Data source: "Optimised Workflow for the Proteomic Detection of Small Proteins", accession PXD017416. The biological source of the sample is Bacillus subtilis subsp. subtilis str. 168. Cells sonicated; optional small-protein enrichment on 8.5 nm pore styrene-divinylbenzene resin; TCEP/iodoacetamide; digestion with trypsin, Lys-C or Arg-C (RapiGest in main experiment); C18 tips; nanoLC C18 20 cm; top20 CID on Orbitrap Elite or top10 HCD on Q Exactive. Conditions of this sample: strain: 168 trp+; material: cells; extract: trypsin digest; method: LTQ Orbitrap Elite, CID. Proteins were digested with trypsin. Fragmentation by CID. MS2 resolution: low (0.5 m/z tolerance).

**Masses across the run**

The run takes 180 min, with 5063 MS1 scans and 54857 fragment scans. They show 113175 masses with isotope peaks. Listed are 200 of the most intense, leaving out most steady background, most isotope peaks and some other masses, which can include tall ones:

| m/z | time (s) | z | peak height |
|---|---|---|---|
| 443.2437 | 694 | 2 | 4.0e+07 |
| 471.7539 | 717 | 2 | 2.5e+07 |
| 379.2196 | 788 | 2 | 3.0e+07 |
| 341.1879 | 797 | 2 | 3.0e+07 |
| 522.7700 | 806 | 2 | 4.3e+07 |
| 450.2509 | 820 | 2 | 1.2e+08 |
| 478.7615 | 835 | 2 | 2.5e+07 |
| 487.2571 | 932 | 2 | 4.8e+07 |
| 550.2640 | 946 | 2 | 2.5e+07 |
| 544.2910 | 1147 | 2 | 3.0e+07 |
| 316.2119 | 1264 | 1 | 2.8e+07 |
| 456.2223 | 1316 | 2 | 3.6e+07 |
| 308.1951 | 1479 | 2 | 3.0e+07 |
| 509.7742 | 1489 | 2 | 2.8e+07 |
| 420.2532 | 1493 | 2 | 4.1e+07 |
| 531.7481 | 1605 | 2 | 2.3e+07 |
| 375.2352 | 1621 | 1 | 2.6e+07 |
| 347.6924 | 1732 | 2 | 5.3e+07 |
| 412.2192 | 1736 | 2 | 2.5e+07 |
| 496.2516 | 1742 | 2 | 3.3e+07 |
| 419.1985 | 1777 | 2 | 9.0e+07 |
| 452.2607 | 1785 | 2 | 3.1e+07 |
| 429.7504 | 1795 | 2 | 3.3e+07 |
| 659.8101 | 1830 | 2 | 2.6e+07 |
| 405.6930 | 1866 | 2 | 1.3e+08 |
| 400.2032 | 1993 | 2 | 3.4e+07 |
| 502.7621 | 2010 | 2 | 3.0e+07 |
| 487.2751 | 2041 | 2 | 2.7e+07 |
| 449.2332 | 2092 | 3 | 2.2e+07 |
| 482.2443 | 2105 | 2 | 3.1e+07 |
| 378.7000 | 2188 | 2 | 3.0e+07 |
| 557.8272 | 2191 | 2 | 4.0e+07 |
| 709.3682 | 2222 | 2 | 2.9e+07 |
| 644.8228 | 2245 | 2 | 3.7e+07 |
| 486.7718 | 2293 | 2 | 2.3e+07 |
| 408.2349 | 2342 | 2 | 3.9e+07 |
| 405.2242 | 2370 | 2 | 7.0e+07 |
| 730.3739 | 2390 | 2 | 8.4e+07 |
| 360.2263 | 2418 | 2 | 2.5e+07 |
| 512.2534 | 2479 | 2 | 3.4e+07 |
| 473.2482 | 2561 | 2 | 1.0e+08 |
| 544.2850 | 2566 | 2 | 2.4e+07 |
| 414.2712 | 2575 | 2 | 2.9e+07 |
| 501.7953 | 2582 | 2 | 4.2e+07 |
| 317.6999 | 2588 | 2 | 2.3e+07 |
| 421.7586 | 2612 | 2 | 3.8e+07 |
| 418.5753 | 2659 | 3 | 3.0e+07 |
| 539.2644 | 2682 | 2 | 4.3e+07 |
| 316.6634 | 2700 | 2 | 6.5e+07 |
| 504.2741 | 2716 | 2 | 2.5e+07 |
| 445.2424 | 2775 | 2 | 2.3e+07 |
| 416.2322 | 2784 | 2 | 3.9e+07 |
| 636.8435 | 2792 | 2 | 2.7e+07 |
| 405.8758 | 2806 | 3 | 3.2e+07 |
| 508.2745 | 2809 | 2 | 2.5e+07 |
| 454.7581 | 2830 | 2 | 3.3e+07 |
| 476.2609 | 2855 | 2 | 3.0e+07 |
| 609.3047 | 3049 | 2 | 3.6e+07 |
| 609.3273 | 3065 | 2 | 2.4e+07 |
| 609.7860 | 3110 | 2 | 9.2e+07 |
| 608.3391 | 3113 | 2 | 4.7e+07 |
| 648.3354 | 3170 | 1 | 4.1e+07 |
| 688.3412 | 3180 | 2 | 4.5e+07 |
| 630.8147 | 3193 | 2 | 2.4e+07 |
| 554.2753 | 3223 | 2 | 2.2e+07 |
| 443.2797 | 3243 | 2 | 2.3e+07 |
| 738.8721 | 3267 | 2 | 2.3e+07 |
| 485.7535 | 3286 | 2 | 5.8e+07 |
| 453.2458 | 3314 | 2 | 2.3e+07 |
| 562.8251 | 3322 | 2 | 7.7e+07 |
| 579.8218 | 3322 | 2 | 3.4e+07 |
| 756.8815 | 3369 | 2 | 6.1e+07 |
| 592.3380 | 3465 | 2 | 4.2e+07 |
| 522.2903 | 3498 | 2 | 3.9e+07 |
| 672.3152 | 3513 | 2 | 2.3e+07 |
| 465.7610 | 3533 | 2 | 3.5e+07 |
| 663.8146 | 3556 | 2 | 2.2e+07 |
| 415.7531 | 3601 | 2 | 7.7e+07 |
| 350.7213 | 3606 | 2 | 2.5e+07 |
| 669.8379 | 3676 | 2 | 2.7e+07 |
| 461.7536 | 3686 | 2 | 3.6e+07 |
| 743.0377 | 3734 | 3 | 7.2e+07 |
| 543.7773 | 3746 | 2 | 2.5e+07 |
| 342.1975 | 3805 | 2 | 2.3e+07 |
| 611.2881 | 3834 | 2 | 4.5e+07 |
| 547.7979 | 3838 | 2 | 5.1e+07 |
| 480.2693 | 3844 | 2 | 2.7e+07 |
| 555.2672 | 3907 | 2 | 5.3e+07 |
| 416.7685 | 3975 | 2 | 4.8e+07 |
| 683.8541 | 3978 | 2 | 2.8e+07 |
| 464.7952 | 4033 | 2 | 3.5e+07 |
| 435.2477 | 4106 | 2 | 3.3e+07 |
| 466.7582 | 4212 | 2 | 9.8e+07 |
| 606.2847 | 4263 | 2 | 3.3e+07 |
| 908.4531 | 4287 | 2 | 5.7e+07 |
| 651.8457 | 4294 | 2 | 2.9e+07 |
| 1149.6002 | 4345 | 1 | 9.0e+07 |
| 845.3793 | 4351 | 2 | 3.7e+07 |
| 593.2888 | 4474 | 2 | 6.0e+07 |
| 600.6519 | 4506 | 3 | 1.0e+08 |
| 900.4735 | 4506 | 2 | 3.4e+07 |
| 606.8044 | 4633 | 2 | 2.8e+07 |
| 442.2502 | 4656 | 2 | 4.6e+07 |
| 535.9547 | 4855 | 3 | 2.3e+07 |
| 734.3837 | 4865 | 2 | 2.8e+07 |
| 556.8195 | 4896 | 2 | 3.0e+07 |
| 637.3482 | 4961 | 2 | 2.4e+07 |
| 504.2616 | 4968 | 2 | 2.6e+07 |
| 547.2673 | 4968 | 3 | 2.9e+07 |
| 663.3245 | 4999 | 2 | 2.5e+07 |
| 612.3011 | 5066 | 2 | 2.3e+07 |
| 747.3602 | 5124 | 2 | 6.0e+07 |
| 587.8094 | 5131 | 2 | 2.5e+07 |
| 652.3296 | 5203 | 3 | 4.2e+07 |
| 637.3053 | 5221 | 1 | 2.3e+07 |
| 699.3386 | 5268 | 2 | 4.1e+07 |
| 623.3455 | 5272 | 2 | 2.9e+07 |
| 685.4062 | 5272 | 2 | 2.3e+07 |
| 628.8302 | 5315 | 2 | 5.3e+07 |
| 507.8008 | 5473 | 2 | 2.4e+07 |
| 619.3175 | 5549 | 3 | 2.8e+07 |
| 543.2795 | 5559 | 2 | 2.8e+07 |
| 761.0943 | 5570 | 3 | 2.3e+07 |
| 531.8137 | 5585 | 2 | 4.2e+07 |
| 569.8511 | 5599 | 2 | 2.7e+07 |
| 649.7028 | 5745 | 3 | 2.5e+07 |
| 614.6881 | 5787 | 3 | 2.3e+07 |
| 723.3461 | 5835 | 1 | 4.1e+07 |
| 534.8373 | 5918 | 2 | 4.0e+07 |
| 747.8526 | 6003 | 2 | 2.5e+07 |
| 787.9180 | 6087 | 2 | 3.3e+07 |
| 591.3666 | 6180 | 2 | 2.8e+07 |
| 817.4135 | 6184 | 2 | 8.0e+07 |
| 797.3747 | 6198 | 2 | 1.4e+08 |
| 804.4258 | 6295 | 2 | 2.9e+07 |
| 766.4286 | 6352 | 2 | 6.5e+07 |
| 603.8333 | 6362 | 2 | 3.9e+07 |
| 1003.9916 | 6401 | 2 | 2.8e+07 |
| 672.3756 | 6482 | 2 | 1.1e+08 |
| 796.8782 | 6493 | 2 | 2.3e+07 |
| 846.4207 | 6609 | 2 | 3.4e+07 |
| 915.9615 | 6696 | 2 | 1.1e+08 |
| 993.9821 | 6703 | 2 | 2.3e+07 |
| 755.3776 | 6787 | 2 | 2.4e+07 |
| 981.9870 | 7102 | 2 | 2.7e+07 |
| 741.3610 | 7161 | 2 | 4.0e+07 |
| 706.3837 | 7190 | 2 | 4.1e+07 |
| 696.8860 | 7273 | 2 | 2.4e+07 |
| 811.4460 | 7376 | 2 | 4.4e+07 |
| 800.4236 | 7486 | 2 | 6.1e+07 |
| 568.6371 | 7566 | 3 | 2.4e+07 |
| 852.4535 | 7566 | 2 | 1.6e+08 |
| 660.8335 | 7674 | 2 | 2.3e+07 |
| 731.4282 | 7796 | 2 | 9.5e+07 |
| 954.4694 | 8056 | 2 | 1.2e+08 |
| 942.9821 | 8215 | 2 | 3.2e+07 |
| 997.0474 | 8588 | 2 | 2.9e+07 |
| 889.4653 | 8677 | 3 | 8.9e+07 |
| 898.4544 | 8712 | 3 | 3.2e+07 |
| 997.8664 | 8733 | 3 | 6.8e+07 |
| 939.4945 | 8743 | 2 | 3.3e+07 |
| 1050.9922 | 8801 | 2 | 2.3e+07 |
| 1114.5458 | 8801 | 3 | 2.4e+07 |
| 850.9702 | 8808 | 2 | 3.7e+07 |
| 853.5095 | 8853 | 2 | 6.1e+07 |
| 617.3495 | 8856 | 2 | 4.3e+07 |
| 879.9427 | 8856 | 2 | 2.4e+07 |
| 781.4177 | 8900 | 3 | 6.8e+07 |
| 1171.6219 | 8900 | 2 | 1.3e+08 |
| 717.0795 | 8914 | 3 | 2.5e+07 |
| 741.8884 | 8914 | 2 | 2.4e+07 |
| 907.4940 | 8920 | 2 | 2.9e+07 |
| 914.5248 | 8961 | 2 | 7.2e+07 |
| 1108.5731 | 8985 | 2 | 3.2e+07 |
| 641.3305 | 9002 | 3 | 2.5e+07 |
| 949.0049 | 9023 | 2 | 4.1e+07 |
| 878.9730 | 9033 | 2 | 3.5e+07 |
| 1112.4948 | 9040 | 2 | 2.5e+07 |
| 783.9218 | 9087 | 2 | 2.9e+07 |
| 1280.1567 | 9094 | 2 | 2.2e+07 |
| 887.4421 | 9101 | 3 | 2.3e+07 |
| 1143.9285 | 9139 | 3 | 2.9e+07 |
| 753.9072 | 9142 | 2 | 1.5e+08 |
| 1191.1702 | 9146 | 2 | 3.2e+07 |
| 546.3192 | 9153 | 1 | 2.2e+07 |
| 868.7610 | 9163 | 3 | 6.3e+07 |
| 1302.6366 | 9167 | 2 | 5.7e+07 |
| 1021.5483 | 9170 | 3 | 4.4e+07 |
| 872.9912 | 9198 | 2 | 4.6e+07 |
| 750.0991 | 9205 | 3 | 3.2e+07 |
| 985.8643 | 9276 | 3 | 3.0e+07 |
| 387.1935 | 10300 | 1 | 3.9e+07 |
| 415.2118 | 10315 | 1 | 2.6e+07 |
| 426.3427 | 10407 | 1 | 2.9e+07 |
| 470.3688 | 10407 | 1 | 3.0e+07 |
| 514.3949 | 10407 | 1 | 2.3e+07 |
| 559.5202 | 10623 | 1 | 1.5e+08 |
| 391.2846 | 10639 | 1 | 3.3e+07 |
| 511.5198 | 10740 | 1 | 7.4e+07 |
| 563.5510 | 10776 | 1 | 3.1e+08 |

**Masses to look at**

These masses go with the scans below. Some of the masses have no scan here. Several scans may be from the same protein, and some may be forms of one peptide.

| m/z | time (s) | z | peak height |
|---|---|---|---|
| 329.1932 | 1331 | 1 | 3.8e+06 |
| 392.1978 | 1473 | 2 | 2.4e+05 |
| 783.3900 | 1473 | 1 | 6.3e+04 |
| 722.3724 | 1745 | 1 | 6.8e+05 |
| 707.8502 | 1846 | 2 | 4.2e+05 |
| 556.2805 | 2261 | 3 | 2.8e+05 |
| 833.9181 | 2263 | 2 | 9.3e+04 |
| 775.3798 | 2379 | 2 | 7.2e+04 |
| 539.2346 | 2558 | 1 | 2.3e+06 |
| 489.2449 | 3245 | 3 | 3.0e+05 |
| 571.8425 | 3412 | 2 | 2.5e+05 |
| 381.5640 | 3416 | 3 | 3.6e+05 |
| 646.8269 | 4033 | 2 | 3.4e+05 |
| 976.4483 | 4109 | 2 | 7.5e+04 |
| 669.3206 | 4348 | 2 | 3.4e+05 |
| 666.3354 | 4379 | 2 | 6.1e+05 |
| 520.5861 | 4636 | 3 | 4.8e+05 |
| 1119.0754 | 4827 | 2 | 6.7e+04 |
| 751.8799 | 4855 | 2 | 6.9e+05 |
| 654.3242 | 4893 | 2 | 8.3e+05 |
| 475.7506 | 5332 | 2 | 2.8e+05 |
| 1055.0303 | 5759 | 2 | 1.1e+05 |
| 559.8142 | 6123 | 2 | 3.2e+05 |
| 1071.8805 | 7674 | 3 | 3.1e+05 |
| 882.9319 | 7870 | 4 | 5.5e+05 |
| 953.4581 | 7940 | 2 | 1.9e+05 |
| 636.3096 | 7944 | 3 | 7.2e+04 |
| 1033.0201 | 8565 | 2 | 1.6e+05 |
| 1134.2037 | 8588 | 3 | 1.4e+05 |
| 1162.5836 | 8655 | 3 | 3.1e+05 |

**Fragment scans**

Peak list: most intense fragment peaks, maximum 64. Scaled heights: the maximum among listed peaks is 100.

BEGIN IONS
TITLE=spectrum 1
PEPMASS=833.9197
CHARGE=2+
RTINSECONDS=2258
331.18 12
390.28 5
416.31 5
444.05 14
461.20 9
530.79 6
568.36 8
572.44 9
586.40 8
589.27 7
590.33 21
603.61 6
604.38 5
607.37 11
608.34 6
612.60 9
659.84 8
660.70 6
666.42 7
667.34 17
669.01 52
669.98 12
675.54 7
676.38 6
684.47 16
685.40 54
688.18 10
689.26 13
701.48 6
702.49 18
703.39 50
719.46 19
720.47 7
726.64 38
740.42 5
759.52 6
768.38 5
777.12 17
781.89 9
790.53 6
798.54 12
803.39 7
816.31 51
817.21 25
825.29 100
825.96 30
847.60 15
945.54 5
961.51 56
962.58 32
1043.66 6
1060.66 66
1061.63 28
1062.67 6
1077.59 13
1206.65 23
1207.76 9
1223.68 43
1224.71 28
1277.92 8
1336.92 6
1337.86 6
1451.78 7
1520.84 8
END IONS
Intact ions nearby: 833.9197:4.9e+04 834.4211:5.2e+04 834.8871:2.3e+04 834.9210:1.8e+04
Proposed sequence: NTDLYVNKEEAGSVK 0.99
What each peak is:
* 825.29 = prec-H2O²⁺
* 1060.66 = y10
* 961.51 = y9
* 669.01 = y12²⁺
* 1223.68 = y11
* 726.64 = y13²⁺
* 962.58 = y9 M+1
* 1061.63 = y10 M+1
* 1224.71 = y11 M+1
* 1206.65 = b10
* 590.33 = y6 or b5-NH3
* 719.46 = y7
* 702.49 = y7-NH3 or b13-H2O²⁺
* 777.12 = y14²⁺
* 847.60 = y8
* 689.26 = b6-NH3
* 1077.59 = b9
* 331.18 = b3
* 607.37 = b5
* 612.60 = y11²⁺
* 461.20 = y5
* 1207.76 = b10 M+1
* 572.44 = y6-H2O
* 1520.84 = b14
* 720.47 = y7 M+1
* 803.39 = b7-NH3
* 1451.78 = y13
* 589.27 = b5-H2O
* 1043.66 = y10-NH3
* 1336.92 = y12
* 701.48 = y7-H2O
* 608.34 = b5 M+1
* 416.31 = a4
* 390.28 = y4

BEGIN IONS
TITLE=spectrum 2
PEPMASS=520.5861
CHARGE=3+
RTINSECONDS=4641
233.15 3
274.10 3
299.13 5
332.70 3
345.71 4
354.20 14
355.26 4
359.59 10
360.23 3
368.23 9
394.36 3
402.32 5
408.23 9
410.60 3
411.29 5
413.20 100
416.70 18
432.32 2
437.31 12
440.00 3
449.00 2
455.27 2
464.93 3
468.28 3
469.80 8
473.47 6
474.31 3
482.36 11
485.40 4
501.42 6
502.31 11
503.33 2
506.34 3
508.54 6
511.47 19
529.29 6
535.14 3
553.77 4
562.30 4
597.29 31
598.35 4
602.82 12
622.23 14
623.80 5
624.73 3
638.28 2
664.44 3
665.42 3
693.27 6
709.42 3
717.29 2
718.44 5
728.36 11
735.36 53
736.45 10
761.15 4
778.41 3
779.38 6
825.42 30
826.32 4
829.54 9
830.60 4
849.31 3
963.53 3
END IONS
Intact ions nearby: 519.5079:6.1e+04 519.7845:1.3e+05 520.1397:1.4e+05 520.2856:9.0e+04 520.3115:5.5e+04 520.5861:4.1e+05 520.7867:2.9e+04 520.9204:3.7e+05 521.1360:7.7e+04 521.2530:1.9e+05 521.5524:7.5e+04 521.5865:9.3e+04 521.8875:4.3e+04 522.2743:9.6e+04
Proposed sequence: AADHLNLPMC[Carbamidomethyl]YVR 0.99
What each peak is:
* 413.20 = y6²⁺
* 735.36 = b7
* 597.29 = y4
* 825.42 = y6
* 416.70 = b8²⁺
* 622.23 = b6
* 437.31 = y3
* 728.36 = y5
* 482.36 = b9²⁺
* 736.45 = b7 M+1
* 368.23 = b7²⁺
* 469.80 = y7²⁺
* 826.32 = y6 M+1
* 562.30 = b10²⁺
* 598.35 = y4 M+1
* 963.53 = b9
* 709.42 = y11²⁺

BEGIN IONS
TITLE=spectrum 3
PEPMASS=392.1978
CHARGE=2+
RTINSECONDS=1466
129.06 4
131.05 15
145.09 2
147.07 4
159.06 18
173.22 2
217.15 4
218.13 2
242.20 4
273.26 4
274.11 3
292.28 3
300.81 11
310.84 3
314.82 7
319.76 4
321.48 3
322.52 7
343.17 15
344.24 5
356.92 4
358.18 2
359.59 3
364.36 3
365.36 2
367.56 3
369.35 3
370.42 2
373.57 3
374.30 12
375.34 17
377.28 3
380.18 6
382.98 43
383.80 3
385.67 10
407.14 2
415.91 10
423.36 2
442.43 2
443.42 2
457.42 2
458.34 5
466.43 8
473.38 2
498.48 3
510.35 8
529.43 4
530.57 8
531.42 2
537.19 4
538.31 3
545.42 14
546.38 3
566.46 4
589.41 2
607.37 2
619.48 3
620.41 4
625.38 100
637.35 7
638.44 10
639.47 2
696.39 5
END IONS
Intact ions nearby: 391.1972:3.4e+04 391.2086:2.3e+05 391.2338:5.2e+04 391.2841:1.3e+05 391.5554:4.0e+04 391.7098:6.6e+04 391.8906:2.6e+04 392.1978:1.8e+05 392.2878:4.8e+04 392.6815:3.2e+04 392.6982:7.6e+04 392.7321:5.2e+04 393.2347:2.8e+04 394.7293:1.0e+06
Proposed sequence: SADSYLK 0.99
What each peak is:
* 625.38 = y5
* 382.98 = prec-H2O²⁺
* 159.06 = b2
* 131.05 = a2
* 343.17 = b4-H2O
* 510.35 = y4
* 637.35 = b6
* 696.39 = y6
* 242.20 = y2-H2O
* 147.07 = y1
* 423.36 = y3
* 607.37 = y5-H2O

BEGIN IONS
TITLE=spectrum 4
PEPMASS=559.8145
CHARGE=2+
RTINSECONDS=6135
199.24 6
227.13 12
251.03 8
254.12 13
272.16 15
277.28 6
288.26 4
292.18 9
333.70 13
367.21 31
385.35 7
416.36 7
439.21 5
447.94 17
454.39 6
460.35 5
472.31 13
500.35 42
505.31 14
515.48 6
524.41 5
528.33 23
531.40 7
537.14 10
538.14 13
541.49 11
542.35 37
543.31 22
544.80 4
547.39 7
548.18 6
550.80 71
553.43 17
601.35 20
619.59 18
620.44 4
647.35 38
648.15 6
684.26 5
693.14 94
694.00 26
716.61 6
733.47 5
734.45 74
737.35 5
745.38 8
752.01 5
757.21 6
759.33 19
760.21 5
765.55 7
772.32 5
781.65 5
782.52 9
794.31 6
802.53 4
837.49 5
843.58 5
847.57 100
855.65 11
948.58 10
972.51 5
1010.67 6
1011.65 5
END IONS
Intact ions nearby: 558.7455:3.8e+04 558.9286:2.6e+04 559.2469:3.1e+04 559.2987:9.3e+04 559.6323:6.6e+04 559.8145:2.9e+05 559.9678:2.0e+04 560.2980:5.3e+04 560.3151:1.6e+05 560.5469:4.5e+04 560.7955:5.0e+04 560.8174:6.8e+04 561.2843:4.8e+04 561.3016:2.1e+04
Proposed sequence: [Carbamidomethyl]-LTLSFPEVR 0.85
What each peak is:
* 847.57 = y7
* 734.45 = y6
* 550.80 = prec-H2O²⁺
* 500.35 = y4
* 647.35 = y5
* 367.21 = b3-H2O
* 601.35 = b5-H2O
* 272.16 = b2
* 254.12 = b2-H2O
* 472.31 = b4
* 948.58 = y8
* 385.35 = b3
* 454.39 = b4-H2O

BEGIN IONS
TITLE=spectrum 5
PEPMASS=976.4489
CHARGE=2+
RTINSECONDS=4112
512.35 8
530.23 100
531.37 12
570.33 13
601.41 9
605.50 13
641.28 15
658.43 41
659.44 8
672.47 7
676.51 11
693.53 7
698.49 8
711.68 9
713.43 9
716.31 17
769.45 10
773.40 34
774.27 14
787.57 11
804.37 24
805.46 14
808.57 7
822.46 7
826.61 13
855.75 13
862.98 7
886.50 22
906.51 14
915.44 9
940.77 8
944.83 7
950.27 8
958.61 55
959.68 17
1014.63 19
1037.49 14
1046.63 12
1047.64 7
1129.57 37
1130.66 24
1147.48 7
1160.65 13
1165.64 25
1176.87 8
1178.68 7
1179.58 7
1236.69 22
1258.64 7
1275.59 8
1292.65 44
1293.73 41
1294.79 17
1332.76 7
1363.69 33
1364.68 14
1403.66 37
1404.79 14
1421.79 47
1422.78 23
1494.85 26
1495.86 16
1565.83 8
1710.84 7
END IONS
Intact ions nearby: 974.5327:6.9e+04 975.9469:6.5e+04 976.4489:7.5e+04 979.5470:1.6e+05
Proposed sequence: [Carbamidomethyl]-ALSDGNTAQMTEASANWK 0.35
What each peak is:
* 658.43 = y6-H2O
* 1129.57 = b11-H2O
* 1165.64 = y10
* 1130.66 = b11-H2O M+1
* 1236.69 = y11
* 716.31 = b7
* 805.46 = y7
* 906.51 = y8
* 1037.49 = y9
* 605.50 = y5
* 1046.63 = b10
* 676.51 = y6
* 787.57 = b8
* 769.45 = b8-H2O
* 915.44 = b9
* 698.49 = b7-H2O
* 659.44 = y6-H2O M+1
* 1710.84 = y16
* 1047.64 = b10 M+1
* 1258.64 = b12-H2O
* 1147.48 = b11

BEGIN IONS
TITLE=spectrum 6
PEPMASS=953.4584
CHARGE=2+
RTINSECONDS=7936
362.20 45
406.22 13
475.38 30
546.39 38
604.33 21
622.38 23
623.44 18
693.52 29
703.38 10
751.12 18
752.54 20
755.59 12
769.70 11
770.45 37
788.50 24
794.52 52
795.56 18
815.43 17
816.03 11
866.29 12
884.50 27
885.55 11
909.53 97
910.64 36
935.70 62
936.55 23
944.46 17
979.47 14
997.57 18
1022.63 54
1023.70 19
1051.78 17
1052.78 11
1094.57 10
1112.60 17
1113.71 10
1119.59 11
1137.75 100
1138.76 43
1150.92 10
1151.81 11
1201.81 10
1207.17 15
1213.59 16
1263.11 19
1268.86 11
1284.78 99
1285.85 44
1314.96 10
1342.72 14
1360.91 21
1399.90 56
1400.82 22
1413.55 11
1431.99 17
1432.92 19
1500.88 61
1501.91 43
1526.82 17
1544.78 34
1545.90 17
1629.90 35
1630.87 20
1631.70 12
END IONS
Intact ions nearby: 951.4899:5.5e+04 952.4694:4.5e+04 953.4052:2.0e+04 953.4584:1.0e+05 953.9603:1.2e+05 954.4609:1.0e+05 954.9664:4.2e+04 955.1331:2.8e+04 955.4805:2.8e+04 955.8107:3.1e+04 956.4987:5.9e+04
Proposed sequence: YLETDFDLDTFALSQK 0.99
What each peak is:
* 1137.75 = y10
* 1284.78 = y11
* 909.53 = y8
* 1500.88 = y13
* 1399.90 = y12
* 1022.63 = y9
* 794.52 = y7
* 362.20 = y3
* 1285.85 = y11 M+1
* 1138.76 = y10 M+1
* 1501.91 = y13 M+1
* 546.39 = y5
* 910.64 = y8 M+1
* 1629.90 = y14
* 1544.78 = b13
* 475.38 = y4
* 693.52 = y6
* 884.50 = b7
* 622.38 = b5
* 1400.82 = y12 M+1
* 604.33 = b5-H2O
* 1630.87 = y14 M+1
* 1023.70 = y9 M+1
* 751.12 = y13²⁺
* 795.56 = y7 M+1
* 997.57 = b8
* 944.46 = prec-H2O²⁺
* 815.43 = y14²⁺
* 1526.82 = b13-H2O
* 1112.60 = b9
* 1545.90 = b13 M+1
* 1213.59 = b10
* 1342.72 = b11-H2O
* 979.47 = b8-H2O
* 406.22 = b3
* 885.55 = b7 M+1
* 1113.71 = b9 M+1
* 1094.57 = b9-H2O

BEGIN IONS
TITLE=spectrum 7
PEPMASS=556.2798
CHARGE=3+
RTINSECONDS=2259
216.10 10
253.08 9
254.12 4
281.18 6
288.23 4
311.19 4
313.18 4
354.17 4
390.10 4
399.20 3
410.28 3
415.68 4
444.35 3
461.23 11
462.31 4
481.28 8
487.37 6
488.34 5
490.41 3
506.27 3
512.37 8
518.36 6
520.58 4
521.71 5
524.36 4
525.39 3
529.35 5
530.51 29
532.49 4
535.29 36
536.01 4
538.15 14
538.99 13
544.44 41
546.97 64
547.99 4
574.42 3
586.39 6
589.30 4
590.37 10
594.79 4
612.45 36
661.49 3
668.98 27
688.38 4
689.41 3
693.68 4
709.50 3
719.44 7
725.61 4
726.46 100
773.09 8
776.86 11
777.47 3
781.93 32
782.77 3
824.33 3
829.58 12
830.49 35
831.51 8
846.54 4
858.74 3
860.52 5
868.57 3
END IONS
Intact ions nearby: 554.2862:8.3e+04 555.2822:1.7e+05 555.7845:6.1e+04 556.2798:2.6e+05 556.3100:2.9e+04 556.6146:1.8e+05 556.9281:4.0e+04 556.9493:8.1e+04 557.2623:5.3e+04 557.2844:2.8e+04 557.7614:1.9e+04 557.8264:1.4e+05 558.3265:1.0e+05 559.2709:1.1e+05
The same neutral mass as scan 1, in a different charge state and at about the same time. The peaks in common include that scan's y5, y7, y11²⁺, y12²⁺, y13²⁺ and y14²⁺.
Proposed sequence: NTDLYVNKEEAGSVK 0.99
What each peak is:
* 726.46 = y13²⁺
* 612.45 = y11²⁺
* 668.98 = y12²⁺
* 776.86 = y14²⁺
* 461.23 = y5
* 590.37 = y6
* 216.10 = b2
* 481.28 = y9²⁺
* 719.44 = y7
* 462.31 = y5 M+1
* 688.38 = b6-H2O
* 313.18 = b3-H2O
* 589.30 = b5-H2O

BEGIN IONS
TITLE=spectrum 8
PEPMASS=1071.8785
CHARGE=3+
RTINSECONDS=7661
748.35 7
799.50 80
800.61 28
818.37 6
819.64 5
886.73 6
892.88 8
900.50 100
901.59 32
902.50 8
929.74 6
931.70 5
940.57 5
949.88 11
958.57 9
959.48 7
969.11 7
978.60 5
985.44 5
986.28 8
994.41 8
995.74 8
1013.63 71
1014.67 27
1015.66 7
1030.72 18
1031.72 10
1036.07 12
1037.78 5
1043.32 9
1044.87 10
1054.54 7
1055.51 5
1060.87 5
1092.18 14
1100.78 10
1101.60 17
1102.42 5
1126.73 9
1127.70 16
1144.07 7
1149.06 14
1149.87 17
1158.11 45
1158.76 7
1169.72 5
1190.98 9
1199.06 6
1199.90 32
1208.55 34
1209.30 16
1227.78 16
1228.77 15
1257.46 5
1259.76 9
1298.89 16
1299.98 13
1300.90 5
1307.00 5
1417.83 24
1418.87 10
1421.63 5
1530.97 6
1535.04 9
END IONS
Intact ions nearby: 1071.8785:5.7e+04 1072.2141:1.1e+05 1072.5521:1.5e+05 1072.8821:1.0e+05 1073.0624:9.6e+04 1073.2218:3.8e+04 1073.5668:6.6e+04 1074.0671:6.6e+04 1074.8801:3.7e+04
Proposed sequence: LVDKFEQAVNDGDQDQIATLLTPVNDNLK 0.90
What each peak is:
* 900.50 = y8
* 799.50 = y7
* 1013.63 = y9
* 1208.55 = b22²⁺
* 901.59 = y8 M+1
* 800.61 = y7 M+1
* 1014.67 = y9 M+1
* 1030.72 = b9
* 1127.70 = b10-NH3
* 1227.78 = y11
* 1298.89 = y12
* 1228.77 = y11 M+1
* 1092.18 = b20-H2O²⁺
* 1299.98 = y12 M+1
* 1031.72 = b9 M+1
* 1044.87 = b19²⁺
* 1259.76 = b11
* 1126.73 = y10
* 958.57 = b17²⁺
* 969.11 = y18-H2O²⁺
* 931.70 = b8
* 940.57 = y17-H2O²⁺

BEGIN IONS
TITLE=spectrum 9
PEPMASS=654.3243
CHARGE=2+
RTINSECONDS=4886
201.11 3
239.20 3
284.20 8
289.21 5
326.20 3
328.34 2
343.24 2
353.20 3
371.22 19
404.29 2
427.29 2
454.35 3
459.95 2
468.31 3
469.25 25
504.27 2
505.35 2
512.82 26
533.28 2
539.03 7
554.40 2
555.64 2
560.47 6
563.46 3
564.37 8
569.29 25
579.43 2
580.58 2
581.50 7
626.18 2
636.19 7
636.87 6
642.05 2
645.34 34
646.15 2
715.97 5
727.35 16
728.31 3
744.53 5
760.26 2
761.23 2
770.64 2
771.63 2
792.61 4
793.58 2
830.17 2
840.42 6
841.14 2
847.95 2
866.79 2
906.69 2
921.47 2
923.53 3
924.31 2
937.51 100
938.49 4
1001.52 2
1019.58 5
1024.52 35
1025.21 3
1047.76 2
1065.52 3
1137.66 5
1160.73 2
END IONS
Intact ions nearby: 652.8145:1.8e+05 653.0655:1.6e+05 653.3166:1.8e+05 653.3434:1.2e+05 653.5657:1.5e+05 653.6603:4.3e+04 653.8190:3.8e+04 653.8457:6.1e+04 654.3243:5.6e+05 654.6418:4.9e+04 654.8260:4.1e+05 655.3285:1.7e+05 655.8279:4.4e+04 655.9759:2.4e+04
Proposed sequence: GILSPIYC[Carbamidomethyl]DNR 0.99
What each peak is:
* 937.51 = y7
* 1024.52 = y8
* 645.34 = prec-H2O²⁺
* 512.82 = y8²⁺
* 569.29 = y9²⁺
* 469.25 = y7²⁺
* 371.22 = b4
* 727.35 = y5
* 564.37 = y4
* 284.20 = b3
* 581.50 = b6
* 840.42 = y6
* 744.53 = b7
* 1137.66 = y9
* 289.21 = y2
* 1019.58 = b9
* 938.49 = y7 M+1
* 563.46 = b6-H2O
* 353.20 = b4-H2O
* 728.31 = y5 M+1
* 468.31 = b5
* 404.29 = y3
* 343.24 = a4
* 1001.52 = b9-H2O

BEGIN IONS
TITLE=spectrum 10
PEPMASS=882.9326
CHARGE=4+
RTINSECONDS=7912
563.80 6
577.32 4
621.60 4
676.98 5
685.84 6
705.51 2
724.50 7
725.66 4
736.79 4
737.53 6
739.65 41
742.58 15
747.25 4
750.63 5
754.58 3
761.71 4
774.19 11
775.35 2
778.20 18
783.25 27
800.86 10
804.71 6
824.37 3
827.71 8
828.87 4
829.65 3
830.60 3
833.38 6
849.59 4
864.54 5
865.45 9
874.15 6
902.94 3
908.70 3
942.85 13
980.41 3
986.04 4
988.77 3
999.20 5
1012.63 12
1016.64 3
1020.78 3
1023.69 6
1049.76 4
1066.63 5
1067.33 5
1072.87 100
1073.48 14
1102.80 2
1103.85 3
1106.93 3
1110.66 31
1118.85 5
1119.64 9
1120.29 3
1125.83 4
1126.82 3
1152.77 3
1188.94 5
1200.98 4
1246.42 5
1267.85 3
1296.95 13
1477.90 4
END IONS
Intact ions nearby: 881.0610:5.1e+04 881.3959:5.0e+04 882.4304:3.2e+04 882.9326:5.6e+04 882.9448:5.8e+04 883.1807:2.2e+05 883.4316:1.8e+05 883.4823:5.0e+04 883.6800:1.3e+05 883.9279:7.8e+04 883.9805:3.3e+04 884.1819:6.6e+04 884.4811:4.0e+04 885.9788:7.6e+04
Proposed sequence: AELPYYSLTDYDTLTEVALEN[Deamidated]GNIHSDDLKK 0.90
What each peak is:
* 1072.87 = y28³⁺
* 1110.66 = y29³⁺
* 778.20 = y14²⁺
* 742.58 = y13²⁺
* 942.85 = y17²⁺
* 1296.95 = y23²⁺
* 737.53 = b6
* 999.20 = y18²⁺
* 1049.76 = y19²⁺
* 705.51 = y6

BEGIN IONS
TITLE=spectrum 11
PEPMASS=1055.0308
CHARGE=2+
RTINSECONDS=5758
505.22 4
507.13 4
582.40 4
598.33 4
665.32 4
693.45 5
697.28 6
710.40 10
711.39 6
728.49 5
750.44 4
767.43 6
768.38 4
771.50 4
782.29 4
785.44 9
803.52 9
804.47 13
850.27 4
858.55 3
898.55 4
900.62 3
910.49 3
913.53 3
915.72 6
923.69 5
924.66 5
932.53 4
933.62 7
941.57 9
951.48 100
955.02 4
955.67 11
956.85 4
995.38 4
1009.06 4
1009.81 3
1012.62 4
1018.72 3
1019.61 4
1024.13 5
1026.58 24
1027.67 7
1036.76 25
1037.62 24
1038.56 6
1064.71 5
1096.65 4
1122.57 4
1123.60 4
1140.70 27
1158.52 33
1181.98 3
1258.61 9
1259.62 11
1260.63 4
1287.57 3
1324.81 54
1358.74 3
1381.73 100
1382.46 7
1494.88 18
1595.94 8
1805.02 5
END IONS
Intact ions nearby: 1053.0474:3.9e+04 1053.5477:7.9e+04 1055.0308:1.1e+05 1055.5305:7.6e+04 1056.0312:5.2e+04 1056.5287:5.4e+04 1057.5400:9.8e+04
Proposed sequence: ADQAQTLGPYIPGEYTVSAK 0.90
What each peak is:
* 1381.73 = y13
* 951.48 = y9
* 1324.81 = y12
* 1158.52 = b11
* 1140.70 = b11-H2O
* 1494.88 = y14
* 710.40 = b7-H2O
* 785.44 = b8
* 1595.94 = y15
* 933.62 = y9-H2O
* 767.43 = b8-H2O
* 1064.71 = y10
* 1805.02 = b17
* 728.49 = b7
* 1019.61 = y19²⁺
* 598.33 = b6-NH3
* 505.22 = y5

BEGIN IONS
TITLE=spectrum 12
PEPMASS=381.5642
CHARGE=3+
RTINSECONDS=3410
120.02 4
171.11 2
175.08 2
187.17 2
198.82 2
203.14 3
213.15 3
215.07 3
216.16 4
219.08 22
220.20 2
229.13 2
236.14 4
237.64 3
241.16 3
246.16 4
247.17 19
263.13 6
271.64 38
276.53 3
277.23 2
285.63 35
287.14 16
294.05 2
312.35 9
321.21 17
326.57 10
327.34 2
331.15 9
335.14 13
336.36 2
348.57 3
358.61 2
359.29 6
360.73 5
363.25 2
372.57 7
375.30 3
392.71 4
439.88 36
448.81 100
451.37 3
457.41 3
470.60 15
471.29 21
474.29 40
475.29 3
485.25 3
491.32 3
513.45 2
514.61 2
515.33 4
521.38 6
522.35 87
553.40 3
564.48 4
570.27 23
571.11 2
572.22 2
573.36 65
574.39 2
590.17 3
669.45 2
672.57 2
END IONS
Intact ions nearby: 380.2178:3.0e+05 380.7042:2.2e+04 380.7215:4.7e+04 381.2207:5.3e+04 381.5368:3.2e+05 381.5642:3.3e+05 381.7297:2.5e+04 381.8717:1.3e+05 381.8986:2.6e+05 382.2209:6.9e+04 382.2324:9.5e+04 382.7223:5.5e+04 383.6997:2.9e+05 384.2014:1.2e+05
Proposed sequence: LKNDVVDLVK 0.99
What each peak is:
* 573.36 = y5
* 474.29 = y4
* 285.63 = b5²⁺
* 570.27 = b5
* 471.29 = b4
* 287.14 = y5²⁺
* 335.14 = b6²⁺
* 359.29 = y3
* 515.33 = y9²⁺
* 392.71 = b7²⁺
* 246.16 = y2
* 475.29 = y4 M+1
* 451.37 = y8²⁺
* 669.45 = b6
* 574.39 = y5 M+1
* 672.57 = y6
* 571.11 = b5 M+1

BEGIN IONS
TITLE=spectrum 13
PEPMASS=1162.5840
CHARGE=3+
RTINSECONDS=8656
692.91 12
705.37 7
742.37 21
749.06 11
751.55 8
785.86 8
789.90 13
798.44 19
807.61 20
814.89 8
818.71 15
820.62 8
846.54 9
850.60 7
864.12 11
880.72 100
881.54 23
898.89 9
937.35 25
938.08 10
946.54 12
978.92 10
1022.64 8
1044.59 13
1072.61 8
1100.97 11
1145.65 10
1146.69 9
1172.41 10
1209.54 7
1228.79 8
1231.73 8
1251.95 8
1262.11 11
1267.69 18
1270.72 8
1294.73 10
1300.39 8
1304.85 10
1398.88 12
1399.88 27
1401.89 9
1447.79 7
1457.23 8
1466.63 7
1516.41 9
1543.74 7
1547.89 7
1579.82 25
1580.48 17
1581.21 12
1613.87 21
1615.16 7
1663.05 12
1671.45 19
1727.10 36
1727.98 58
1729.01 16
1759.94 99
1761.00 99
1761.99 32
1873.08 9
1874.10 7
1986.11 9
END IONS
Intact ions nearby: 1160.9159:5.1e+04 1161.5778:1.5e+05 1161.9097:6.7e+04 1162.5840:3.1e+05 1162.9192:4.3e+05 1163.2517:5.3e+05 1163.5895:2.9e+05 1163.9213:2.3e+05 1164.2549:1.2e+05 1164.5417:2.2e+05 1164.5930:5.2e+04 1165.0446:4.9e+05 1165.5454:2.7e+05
Proposed sequence: TAGVPIDDKEMELTLIPDQDTQEQIMNTIVK 0.90
What each peak is:
* 880.72 = y15²⁺
* 1759.94 = y15
* 1761.00 = y15 M+1
* 1727.10 = b16
* 1399.88 = b13
* 937.35 = y16²⁺
* 1613.87 = b15
* 807.61 = b15²⁺
* 818.71 = y7
* 946.54 = y8
* 1663.05 = y14
* 864.12 = b16²⁺
* 1100.97 = y19²⁺
* 1304.85 = y11
* 1401.89 = y12-H2O
* 1873.08 = y16
* 1986.11 = y17
* 1270.72 = b23²⁺
* 751.55 = b8-H2O
* 1874.10 = y16 M+1
* 1547.89 = y13
* 705.37 = y6
* 1447.79 = b26-H2O²⁺

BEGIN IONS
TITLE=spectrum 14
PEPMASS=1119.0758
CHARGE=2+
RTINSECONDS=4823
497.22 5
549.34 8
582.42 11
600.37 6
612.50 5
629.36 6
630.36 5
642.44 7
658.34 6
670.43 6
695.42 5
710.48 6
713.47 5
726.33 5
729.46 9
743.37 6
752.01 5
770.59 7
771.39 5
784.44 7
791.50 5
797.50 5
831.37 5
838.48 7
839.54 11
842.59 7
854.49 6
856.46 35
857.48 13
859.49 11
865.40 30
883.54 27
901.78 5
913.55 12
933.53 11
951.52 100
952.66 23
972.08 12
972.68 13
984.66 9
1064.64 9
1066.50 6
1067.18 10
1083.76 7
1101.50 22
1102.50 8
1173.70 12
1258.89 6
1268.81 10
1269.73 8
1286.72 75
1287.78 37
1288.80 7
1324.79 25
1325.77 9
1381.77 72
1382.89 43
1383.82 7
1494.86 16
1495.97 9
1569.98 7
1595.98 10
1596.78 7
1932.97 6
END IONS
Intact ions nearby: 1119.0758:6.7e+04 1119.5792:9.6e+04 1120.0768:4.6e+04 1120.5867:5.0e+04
Compared with scan 11, the neutral mass is about 128.09 Da heavier. The peaks in common include scan 11's y9, y10, y12, y13, y14 and y15. Moved by the same mass: scan 11's b7 to 856.46 (b8 here), b8 to 913.55 (b9 here), b11 to 1286.72 (b12 here), b17 to 1932.97 (b18 here).
Proposed sequence: KADQAQTLGPYIPGEYTVSAK 0.99
What each peak is:
* 951.52 = y9
* 1286.72 = b12
* 1381.77 = y13
* 1382.89 = y13 M+1
* 1287.78 = b12 M+1
* 856.46 = b8
* 1324.79 = y12
* 952.66 = y9 M+1
* 1494.86 = y14
* 857.48 = b8 M+1
* 1173.70 = b11
* 913.55 = b9
* 933.53 = y9-H2O
* 839.54 = b8-NH3
* 1595.98 = y15
* 1268.81 = b12-H2O
* 1064.64 = y10
* 1495.97 = y14 M+1
* 1325.77 = y12 M+1
* 1569.98 = b15
* 1383.82 = b13
* 642.44 = b6
* 838.48 = b8-H2O
* 1596.78 = y15 M+1
* 743.37 = b7
* 854.49 = y8
* 1932.97 = b18
* 726.33 = b7-NH3
* 497.22 = b5-NH3
* 797.50 = y7

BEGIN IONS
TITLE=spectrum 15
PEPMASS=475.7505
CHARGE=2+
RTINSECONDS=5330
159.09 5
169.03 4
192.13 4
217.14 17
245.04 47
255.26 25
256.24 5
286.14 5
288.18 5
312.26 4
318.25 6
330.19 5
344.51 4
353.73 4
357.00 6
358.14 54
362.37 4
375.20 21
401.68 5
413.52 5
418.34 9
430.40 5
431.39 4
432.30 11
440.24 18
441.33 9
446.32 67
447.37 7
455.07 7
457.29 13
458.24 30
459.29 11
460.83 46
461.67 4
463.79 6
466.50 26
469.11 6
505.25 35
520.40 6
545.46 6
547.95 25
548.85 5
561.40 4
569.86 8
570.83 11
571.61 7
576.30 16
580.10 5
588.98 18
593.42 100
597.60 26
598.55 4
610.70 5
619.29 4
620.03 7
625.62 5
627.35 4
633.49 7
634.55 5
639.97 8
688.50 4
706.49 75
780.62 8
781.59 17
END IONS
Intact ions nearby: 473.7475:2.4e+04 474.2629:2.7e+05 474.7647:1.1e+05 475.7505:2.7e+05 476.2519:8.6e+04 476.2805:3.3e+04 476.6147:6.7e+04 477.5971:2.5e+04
Proposed sequence: DELFASLR 0.99
What each peak is:
* 593.42 = y5
* 706.49 = y6
* 446.32 = y4
* 358.14 = b3
* 245.04 = b2
* 505.25 = b4
* 375.20 = y3
* 217.14 = a2
* 576.30 = b5
* 418.34 = y7²⁺
* 447.37 = y4 M+1
* 330.19 = a3
* 288.18 = y2
* 353.73 = y6²⁺
* 688.50 = y6-H2O

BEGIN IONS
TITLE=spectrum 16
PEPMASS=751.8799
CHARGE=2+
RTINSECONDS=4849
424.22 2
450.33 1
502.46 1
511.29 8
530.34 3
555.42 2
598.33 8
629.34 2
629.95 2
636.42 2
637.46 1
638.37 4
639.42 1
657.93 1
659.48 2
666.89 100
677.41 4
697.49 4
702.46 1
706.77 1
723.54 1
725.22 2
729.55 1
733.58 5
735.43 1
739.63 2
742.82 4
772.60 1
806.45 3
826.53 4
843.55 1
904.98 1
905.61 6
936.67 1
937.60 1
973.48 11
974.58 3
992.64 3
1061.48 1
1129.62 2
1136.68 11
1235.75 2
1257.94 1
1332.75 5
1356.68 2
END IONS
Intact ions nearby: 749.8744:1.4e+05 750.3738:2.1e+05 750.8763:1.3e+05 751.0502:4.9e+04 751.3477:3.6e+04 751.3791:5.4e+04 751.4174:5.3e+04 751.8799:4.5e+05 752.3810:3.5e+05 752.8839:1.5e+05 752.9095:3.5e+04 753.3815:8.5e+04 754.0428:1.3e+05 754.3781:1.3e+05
Proposed sequence: VAPVYFEVSSNYK 0.99
What each peak is:
* 666.89 = y11²⁺
* 1136.68 = y9
* 973.48 = y8
* 511.29 = y4
* 598.33 = y5
* 905.61 = b8
* 1332.75 = y11
* 742.82 = prec-H2O²⁺
* 677.41 = b6
* 826.53 = y7
* 697.49 = y6
* 992.64 = b9
* 806.45 = b7
* 530.34 = b5
* 424.22 = y3

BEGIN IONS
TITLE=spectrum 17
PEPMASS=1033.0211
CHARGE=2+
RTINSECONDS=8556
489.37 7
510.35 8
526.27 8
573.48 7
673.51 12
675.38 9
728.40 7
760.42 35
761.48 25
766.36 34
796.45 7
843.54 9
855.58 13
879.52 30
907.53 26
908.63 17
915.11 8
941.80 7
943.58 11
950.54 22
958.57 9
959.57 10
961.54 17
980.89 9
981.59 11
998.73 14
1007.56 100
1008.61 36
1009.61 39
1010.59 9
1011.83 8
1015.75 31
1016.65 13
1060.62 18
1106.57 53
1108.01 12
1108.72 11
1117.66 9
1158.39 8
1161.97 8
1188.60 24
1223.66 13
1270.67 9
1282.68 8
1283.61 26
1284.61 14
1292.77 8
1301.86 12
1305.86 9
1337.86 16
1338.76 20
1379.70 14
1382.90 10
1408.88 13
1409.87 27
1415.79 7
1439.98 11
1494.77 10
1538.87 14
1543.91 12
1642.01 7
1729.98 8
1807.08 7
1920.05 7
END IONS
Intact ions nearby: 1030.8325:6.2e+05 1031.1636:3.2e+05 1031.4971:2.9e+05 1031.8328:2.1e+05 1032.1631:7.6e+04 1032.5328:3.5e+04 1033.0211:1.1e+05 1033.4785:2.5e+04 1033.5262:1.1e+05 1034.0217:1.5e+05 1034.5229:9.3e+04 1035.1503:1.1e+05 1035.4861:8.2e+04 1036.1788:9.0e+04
Proposed sequence: VDLSLEADDVTFSLANDIK 0.90
What each peak is:
* 1008.61 = y9
* 760.42 = y7
* 907.53 = y8
* 908.63 = y8 M+1
* 1337.86 = y12
* 1408.88 = y13
* 673.51 = y6
* 843.54 = b8
* 958.57 = b9
* 1305.86 = b12
* 510.35 = b5-H2O
* 1158.39 = b11
* 489.37 = y4
* 728.40 = b7

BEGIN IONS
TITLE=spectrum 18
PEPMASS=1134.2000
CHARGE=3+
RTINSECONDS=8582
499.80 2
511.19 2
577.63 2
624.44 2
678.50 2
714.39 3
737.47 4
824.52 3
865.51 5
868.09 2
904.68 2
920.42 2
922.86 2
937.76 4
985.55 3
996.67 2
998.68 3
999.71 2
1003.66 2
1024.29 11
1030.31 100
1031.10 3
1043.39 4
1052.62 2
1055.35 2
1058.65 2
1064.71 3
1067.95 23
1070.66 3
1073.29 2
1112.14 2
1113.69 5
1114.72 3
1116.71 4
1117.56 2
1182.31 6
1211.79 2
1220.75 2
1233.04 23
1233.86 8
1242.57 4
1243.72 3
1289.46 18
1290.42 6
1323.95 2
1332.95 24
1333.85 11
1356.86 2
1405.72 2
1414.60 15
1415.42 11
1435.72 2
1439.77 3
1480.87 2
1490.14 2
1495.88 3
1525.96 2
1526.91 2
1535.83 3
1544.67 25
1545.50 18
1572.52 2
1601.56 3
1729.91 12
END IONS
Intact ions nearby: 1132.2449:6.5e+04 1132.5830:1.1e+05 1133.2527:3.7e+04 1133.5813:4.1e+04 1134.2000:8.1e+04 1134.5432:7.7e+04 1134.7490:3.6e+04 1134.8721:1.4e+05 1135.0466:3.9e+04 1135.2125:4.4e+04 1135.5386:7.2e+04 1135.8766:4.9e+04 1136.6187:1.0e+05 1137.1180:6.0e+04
Compared with scan 10, the neutral mass is about 128.12 Da lighter. Shared peaks include scan 10's b6. Moved by the same mass, divided by the ion's charge: that scan's y19²⁺ to 985.55 (y18²⁺ here), y23²⁺ to 1233.04 (y22²⁺ here), y28³⁺ to 1030.31 (y27³⁺ here), y29³⁺ to 1067.95 (y28³⁺ here).
Proposed sequence: AELPYYSLTDYDTLTEVALEN[Deamidated]GNIHSDDLK 0.90 / AELPYYSLTDYDTLTEVALENGN[Deamidated]IHSDDLK 0.05
What each peak is (first sequence):
* 1030.31 = y27³⁺
* 1544.67 = y27²⁺
* 1332.95 = y24²⁺
* 1233.04 = y22²⁺
* 1067.95 = y28³⁺
* 1289.46 = y23²⁺
* 1414.60 = y25²⁺
* 1182.31 = y21²⁺
* 1113.69 = y10
* 1043.39 = y19²⁺
* 737.47 = b6
* 1242.57 = y11
* 1243.72 = y11 M+1
* 998.68 = y9
* 714.39 = y6
* 1495.88 = y26²⁺
* 824.52 = b7
* 1114.72 = y10 M+1
* 985.55 = y18²⁺
* 1323.95 = y24-H2O²⁺
* 999.71 = y9 M+1

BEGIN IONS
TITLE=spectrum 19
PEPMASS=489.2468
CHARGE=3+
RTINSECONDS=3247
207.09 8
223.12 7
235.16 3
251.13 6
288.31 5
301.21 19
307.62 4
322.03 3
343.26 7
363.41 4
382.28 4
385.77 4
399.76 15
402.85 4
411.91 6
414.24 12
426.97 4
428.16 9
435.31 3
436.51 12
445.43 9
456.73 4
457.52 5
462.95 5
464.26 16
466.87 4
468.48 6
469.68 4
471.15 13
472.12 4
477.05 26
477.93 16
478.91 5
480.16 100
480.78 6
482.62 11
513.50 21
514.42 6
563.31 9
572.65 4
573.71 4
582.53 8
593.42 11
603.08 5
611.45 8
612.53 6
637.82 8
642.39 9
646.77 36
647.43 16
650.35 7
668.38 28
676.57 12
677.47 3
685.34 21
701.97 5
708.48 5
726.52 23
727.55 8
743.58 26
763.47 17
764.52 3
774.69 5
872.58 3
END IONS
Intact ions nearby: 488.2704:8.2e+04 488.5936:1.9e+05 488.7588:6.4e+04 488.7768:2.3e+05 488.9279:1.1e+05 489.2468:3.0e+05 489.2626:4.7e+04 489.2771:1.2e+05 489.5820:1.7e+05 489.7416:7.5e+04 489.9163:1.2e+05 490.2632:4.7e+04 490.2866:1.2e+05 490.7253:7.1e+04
Proposed sequence: KEDIQAIGDSSFR 0.85
What each peak is:
* 646.77 = b12²⁺
* 668.38 = y6
* 685.34 = b6
* 399.76 = b7²⁺
* 428.16 = b8²⁺
* 343.26 = b6²⁺

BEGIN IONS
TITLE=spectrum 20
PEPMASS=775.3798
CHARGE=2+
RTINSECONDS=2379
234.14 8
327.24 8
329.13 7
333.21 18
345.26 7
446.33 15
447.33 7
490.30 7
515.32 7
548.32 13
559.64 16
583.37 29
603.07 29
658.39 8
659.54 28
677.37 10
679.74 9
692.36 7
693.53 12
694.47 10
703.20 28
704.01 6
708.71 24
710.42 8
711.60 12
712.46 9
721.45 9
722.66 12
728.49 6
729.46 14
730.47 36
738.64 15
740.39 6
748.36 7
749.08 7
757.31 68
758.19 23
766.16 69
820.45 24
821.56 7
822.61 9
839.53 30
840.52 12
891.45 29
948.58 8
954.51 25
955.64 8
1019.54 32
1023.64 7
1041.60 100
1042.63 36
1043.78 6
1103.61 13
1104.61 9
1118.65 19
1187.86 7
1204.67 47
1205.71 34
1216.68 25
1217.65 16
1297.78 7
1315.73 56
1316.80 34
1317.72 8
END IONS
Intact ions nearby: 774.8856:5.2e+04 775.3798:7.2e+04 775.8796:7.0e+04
Proposed sequence: GSSLYSDQQHLVSK with an M+1 precursor 0.90
What each peak is:
* 1041.60 = y9
* 766.16 = prec-H2O²⁺
* 1315.73 = b12
* 1204.67 = y10
* 1042.63 = y9 M+1
* 1205.71 = y10 M+1
* 1316.80 = b12 M+1
* 839.53 = y7
* 583.37 = y5
* 603.07 = y10²⁺
* 703.20 = y12²⁺
* 659.54 = y11²⁺
* 1216.68 = b11
* 954.51 = y8
* 820.45 = b8-H2O
* 333.21 = y3
* 1217.65 = b11 M+1
* 446.33 = y4
* 1103.61 = b10
* 711.60 = y6
* 840.52 = y7 M+1
* 1104.61 = b10 M+1
* 234.14 = y2
* 658.39 = b12²⁺
* 710.42 = b7
* 955.64 = y8 M+1
* 1317.72 = y11
* 327.24 = b4-H2O
* 948.58 = b9-H2O
* 692.36 = b7-H2O
* 490.30 = b5-H2O
* 1297.78 = b12-H2O
* 345.26 = b4
* 1023.64 = y9-H2O

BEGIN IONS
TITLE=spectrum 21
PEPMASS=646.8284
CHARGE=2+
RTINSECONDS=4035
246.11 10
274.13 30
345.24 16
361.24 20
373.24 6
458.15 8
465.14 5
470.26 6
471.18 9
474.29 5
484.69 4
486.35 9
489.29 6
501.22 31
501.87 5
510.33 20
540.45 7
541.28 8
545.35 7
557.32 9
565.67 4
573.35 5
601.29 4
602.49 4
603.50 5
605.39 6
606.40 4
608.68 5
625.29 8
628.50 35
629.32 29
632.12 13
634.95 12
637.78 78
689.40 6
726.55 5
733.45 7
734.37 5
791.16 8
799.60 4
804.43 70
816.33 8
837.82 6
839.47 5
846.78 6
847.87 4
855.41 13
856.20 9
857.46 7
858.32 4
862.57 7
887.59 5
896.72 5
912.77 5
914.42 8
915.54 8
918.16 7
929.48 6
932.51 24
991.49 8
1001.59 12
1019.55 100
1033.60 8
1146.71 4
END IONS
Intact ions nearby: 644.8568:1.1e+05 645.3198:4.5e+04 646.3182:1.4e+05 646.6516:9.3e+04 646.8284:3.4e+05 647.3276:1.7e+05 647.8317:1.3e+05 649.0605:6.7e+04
Proposed sequence: SWSQN[Deamidated]GSAITIK 0.99
What each peak is:
* 1019.55 = y10
* 637.78 = prec-H2O²⁺
* 804.43 = y8
* 274.13 = b2
* 932.51 = y9
* 510.33 = y10²⁺
* 361.24 = y3 or b3
* 345.24 = y7²⁺
* 1001.59 = y10-H2O
* 246.11 = a2
* 471.18 = b4-H2O
* 1033.60 = b10
* 914.42 = b9-H2O
* 545.35 = y5
* 489.29 = b4
* 689.40 = y7
* 603.50 = y11²⁺
* 474.29 = y4

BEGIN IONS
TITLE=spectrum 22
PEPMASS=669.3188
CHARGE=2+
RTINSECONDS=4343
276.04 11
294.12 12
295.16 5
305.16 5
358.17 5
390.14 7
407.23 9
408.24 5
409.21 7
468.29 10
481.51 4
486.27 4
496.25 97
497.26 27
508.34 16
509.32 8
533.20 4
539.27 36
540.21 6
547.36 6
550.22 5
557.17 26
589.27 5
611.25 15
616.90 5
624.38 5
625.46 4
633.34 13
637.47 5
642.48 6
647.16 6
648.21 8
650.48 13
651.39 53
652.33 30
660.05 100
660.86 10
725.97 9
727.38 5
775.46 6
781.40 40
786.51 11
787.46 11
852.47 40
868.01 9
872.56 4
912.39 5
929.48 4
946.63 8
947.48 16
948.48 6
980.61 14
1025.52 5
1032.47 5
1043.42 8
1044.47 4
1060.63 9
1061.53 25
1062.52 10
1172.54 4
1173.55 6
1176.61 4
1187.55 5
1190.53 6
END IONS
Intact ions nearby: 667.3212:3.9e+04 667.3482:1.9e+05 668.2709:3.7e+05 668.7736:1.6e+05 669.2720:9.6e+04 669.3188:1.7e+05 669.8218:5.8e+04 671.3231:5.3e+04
Proposed sequence: EDIQAIGDSSFR 0.99
What each peak is:
* 660.05 = prec-H2O²⁺
* 496.25 = y4
* 852.47 = y8
* 781.40 = y7
* 539.27 = b5-H2O
* 497.26 = y4 M+1
* 557.17 = b5
* 611.25 = y5
* 980.61 = y9
* 468.29 = b4-H2O
* 409.21 = y3
* 1190.53 = y11-H2O
* 547.36 = y10²⁺
* 358.17 = b3
* 727.38 = b7
* 912.39 = b9-NH3
* 305.16 = y2-NH3
* 486.27 = b4
* 929.48 = b9

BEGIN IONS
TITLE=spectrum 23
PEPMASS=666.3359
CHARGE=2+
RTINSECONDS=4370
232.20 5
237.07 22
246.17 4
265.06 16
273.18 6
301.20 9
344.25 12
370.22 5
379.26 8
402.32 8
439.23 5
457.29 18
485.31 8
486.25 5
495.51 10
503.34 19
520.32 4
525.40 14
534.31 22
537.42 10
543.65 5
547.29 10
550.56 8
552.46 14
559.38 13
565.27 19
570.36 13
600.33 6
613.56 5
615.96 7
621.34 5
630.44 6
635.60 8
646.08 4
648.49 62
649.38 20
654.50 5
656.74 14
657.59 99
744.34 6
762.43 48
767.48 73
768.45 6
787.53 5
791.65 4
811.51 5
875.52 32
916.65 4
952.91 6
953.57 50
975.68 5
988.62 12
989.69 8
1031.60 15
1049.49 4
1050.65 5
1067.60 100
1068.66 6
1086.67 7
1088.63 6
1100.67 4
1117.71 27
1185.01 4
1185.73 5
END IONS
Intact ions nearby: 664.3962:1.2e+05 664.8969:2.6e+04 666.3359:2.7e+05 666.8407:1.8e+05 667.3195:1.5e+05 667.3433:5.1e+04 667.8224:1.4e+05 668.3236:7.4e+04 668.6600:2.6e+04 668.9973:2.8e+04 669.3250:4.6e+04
Proposed sequence: TYNWTYTGVVK 0.99
What each peak is:
* 1067.60 = y9
* 657.59 = prec-H2O²⁺
* 767.48 = y7
* 953.57 = y8
* 237.07 = a2
* 534.31 = y9²⁺
* 565.27 = b4
* 503.34 = y5
* 265.06 = b2
* 525.40 = y9-H2O²⁺
* 547.29 = b4-H2O
* 485.31 = y5-H2O
* 379.26 = b3
* 402.32 = y4
* 615.96 = y10²⁺
* 1086.67 = b9
* 1068.66 = y9 M+1
* 768.45 = y7 M+1
* 811.51 = b6-H2O
* 1185.73 = b10
* 1050.65 = y9-NH3
* 1049.49 = y9-H2O
* 246.17 = y2

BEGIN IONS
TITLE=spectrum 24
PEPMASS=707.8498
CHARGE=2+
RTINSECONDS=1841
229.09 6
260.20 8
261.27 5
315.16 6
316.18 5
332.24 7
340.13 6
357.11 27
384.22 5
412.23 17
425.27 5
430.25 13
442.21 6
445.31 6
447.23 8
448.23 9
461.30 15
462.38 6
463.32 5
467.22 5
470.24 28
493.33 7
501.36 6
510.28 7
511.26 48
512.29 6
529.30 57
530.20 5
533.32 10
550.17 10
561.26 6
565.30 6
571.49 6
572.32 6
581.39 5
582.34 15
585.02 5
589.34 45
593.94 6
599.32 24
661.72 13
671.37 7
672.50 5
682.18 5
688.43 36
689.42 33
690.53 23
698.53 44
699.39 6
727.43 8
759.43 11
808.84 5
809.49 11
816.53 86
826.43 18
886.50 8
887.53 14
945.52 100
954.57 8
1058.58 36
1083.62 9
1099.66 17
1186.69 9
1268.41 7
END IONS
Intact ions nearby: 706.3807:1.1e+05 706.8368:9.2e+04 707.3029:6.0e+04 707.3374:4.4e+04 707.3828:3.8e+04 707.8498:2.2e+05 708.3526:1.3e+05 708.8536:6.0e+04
Proposed sequence: [Carbamidomethyl]-GNQIEGAVQEGQK 0.50
What each peak is:
* 945.52 = y9
* 816.53 = y8
* 589.34 = y5
* 698.53 = prec-H2O²⁺
* 1058.58 = y10
* 688.43 = y6
* 470.24 = b4
* 357.11 = b3
* 599.32 = b5
* 826.43 = b8
* 461.30 = y4
* 582.34 = b5-NH3
* 809.49 = b8-NH3
* 759.43 = y7
* 1083.62 = b10
* 1186.69 = y11
* 727.43 = b7
* 954.57 = b9
* 671.37 = y6-NH3
* 332.24 = y3
* 462.38 = y4 M+1
* 315.16 = y3-NH3
* 442.21 = a4
* 340.13 = b3-NH3
* 593.94 = y11²⁺
* 229.09 = b2
* 581.39 = b5-H2O

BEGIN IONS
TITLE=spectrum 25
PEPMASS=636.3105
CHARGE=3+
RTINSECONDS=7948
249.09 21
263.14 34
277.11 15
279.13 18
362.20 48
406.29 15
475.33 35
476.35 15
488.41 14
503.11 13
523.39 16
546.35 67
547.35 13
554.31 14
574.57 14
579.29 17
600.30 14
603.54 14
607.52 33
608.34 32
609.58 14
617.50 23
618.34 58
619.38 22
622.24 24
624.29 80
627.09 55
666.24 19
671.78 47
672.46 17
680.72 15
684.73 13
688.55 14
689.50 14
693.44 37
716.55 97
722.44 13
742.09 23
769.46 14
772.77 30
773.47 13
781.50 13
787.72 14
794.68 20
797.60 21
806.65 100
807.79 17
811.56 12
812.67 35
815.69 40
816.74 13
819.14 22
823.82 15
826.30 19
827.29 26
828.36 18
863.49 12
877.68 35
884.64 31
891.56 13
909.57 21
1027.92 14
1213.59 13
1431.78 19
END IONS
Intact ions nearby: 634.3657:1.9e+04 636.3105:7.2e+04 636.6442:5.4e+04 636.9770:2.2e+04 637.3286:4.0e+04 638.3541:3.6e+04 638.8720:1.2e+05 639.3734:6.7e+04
Proposed sequence: YLETDFDLDTFALSQK with an M+1 precursor 0.99
What each peak is:
* 716.55 = b12²⁺
* 546.35 = y5
* 362.20 = y3
* 671.78 = b11-H2O²⁺
* 815.69 = y14²⁺
* 693.44 = y6
* 475.33 = y4
* 607.52 = b10²⁺
* 772.77 = b13²⁺
* 622.24 = b5
* 742.09 = y13-H2O²⁺
* 909.57 = y8
* 249.09 = a2
* 1431.78 = b12
* 680.72 = b11²⁺
* 277.11 = b2
* 406.29 = b3
* 769.46 = b6
* 547.35 = y5 M+1
* 1213.59 = b10

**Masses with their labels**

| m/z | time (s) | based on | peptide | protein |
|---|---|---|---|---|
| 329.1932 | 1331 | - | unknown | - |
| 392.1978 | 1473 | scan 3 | SADSYLK | yvbJ |
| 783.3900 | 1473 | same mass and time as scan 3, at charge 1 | SADSYLK | yvbJ |
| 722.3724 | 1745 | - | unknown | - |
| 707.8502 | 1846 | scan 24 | [Carbamidomethyl]-GNQIEGAVQEGQK (uncertain) | pyrE, if the peptide is right |
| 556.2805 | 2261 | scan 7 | NTDLYVNKEEAGSVK | yvbJ |
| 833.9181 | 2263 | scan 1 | NTDLYVNKEEAGSVK | yvbJ |
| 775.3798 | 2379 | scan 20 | GSSLYSDQQHLVSK with an M+1 precursor | yvbJ |
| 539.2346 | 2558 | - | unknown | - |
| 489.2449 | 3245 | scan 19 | KEDIQAIGDSSFR | yvbJ |
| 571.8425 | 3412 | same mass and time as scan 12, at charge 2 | LKNDVVDLVK | yvbJ |
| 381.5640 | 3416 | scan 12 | LKNDVVDLVK | yvbJ |
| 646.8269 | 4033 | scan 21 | SWSQN[Deamidated]GSAITIK | yvbJ |
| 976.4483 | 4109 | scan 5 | [Carbamidomethyl]-ALSDGNTAQMTEASANWK (only a guess) | yvbJ, if the peptide is right |
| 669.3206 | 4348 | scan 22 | EDIQAIGDSSFR | yvbJ |
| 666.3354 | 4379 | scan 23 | TYNWTYTGVVK | yvbJ |
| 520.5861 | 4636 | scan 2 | AADHLNLPMC[Carbamidomethyl]YVR | pyrE |
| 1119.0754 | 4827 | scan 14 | KADQAQTLGPYIPGEYTVSAK | yvbJ |
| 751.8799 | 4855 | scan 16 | VAPVYFEVSSNYK | yvbJ |
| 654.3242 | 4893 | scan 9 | GILSPIYC[Carbamidomethyl]DNR | pyrE |
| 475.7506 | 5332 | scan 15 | DELFASLR | yvbJ |
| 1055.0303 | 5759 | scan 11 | ADQAQTLGPYIPGEYTVSAK | yvbJ |
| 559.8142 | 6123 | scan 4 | [Carbamidomethyl]-LTLSFPEVR | pyrE |
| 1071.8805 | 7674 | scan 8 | LVDKFEQAVNDGDQDQIATLLTPVNDNLK | yvbJ |
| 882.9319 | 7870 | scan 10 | AELPYYSLTDYDTLTEVALEN[Deamidated]GNIHSDDLKK | pyrE |
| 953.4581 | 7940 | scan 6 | YLETDFDLDTFALSQK | yvbJ |
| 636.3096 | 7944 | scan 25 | YLETDFDLDTFALSQK with an M+1 precursor | yvbJ |
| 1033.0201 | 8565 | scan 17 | VDLSLEADDVTFSLANDIK | yvbJ |
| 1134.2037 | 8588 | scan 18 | AELPYYSLTDYDTLTEVALEN[Deamidated]GNIHSDDLK (site uncertain) | pyrE |
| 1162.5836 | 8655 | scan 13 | TAGVPIDDKEMELTLIPDQDTQEQIMNTIVK | yvbJ |

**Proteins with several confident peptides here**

- Scans 1, 3, 6, 7, 8, 11, 12, 13, 14, 15, 16, 17, 19, 20, 21, 22, 23 and 25: 16 peptides of Uncharacterized membrane protein YvbJ (yvbJ, O32247). These scans cover residues 84-112, 133-140, 168-258, 305-335, 372-378, 381-396, 526-539, 556-567 and 585-595 of its 605 residues. Scan 5 may belong here too.
- Scans 2, 4, 9, 10 and 18: 5 peptides of Orotate phosphoribosyltransferase (pyrE, P25972). These scans cover residues 34-53, 88-100 and 170-200 of its 216 residues. Scan 24 may belong here too.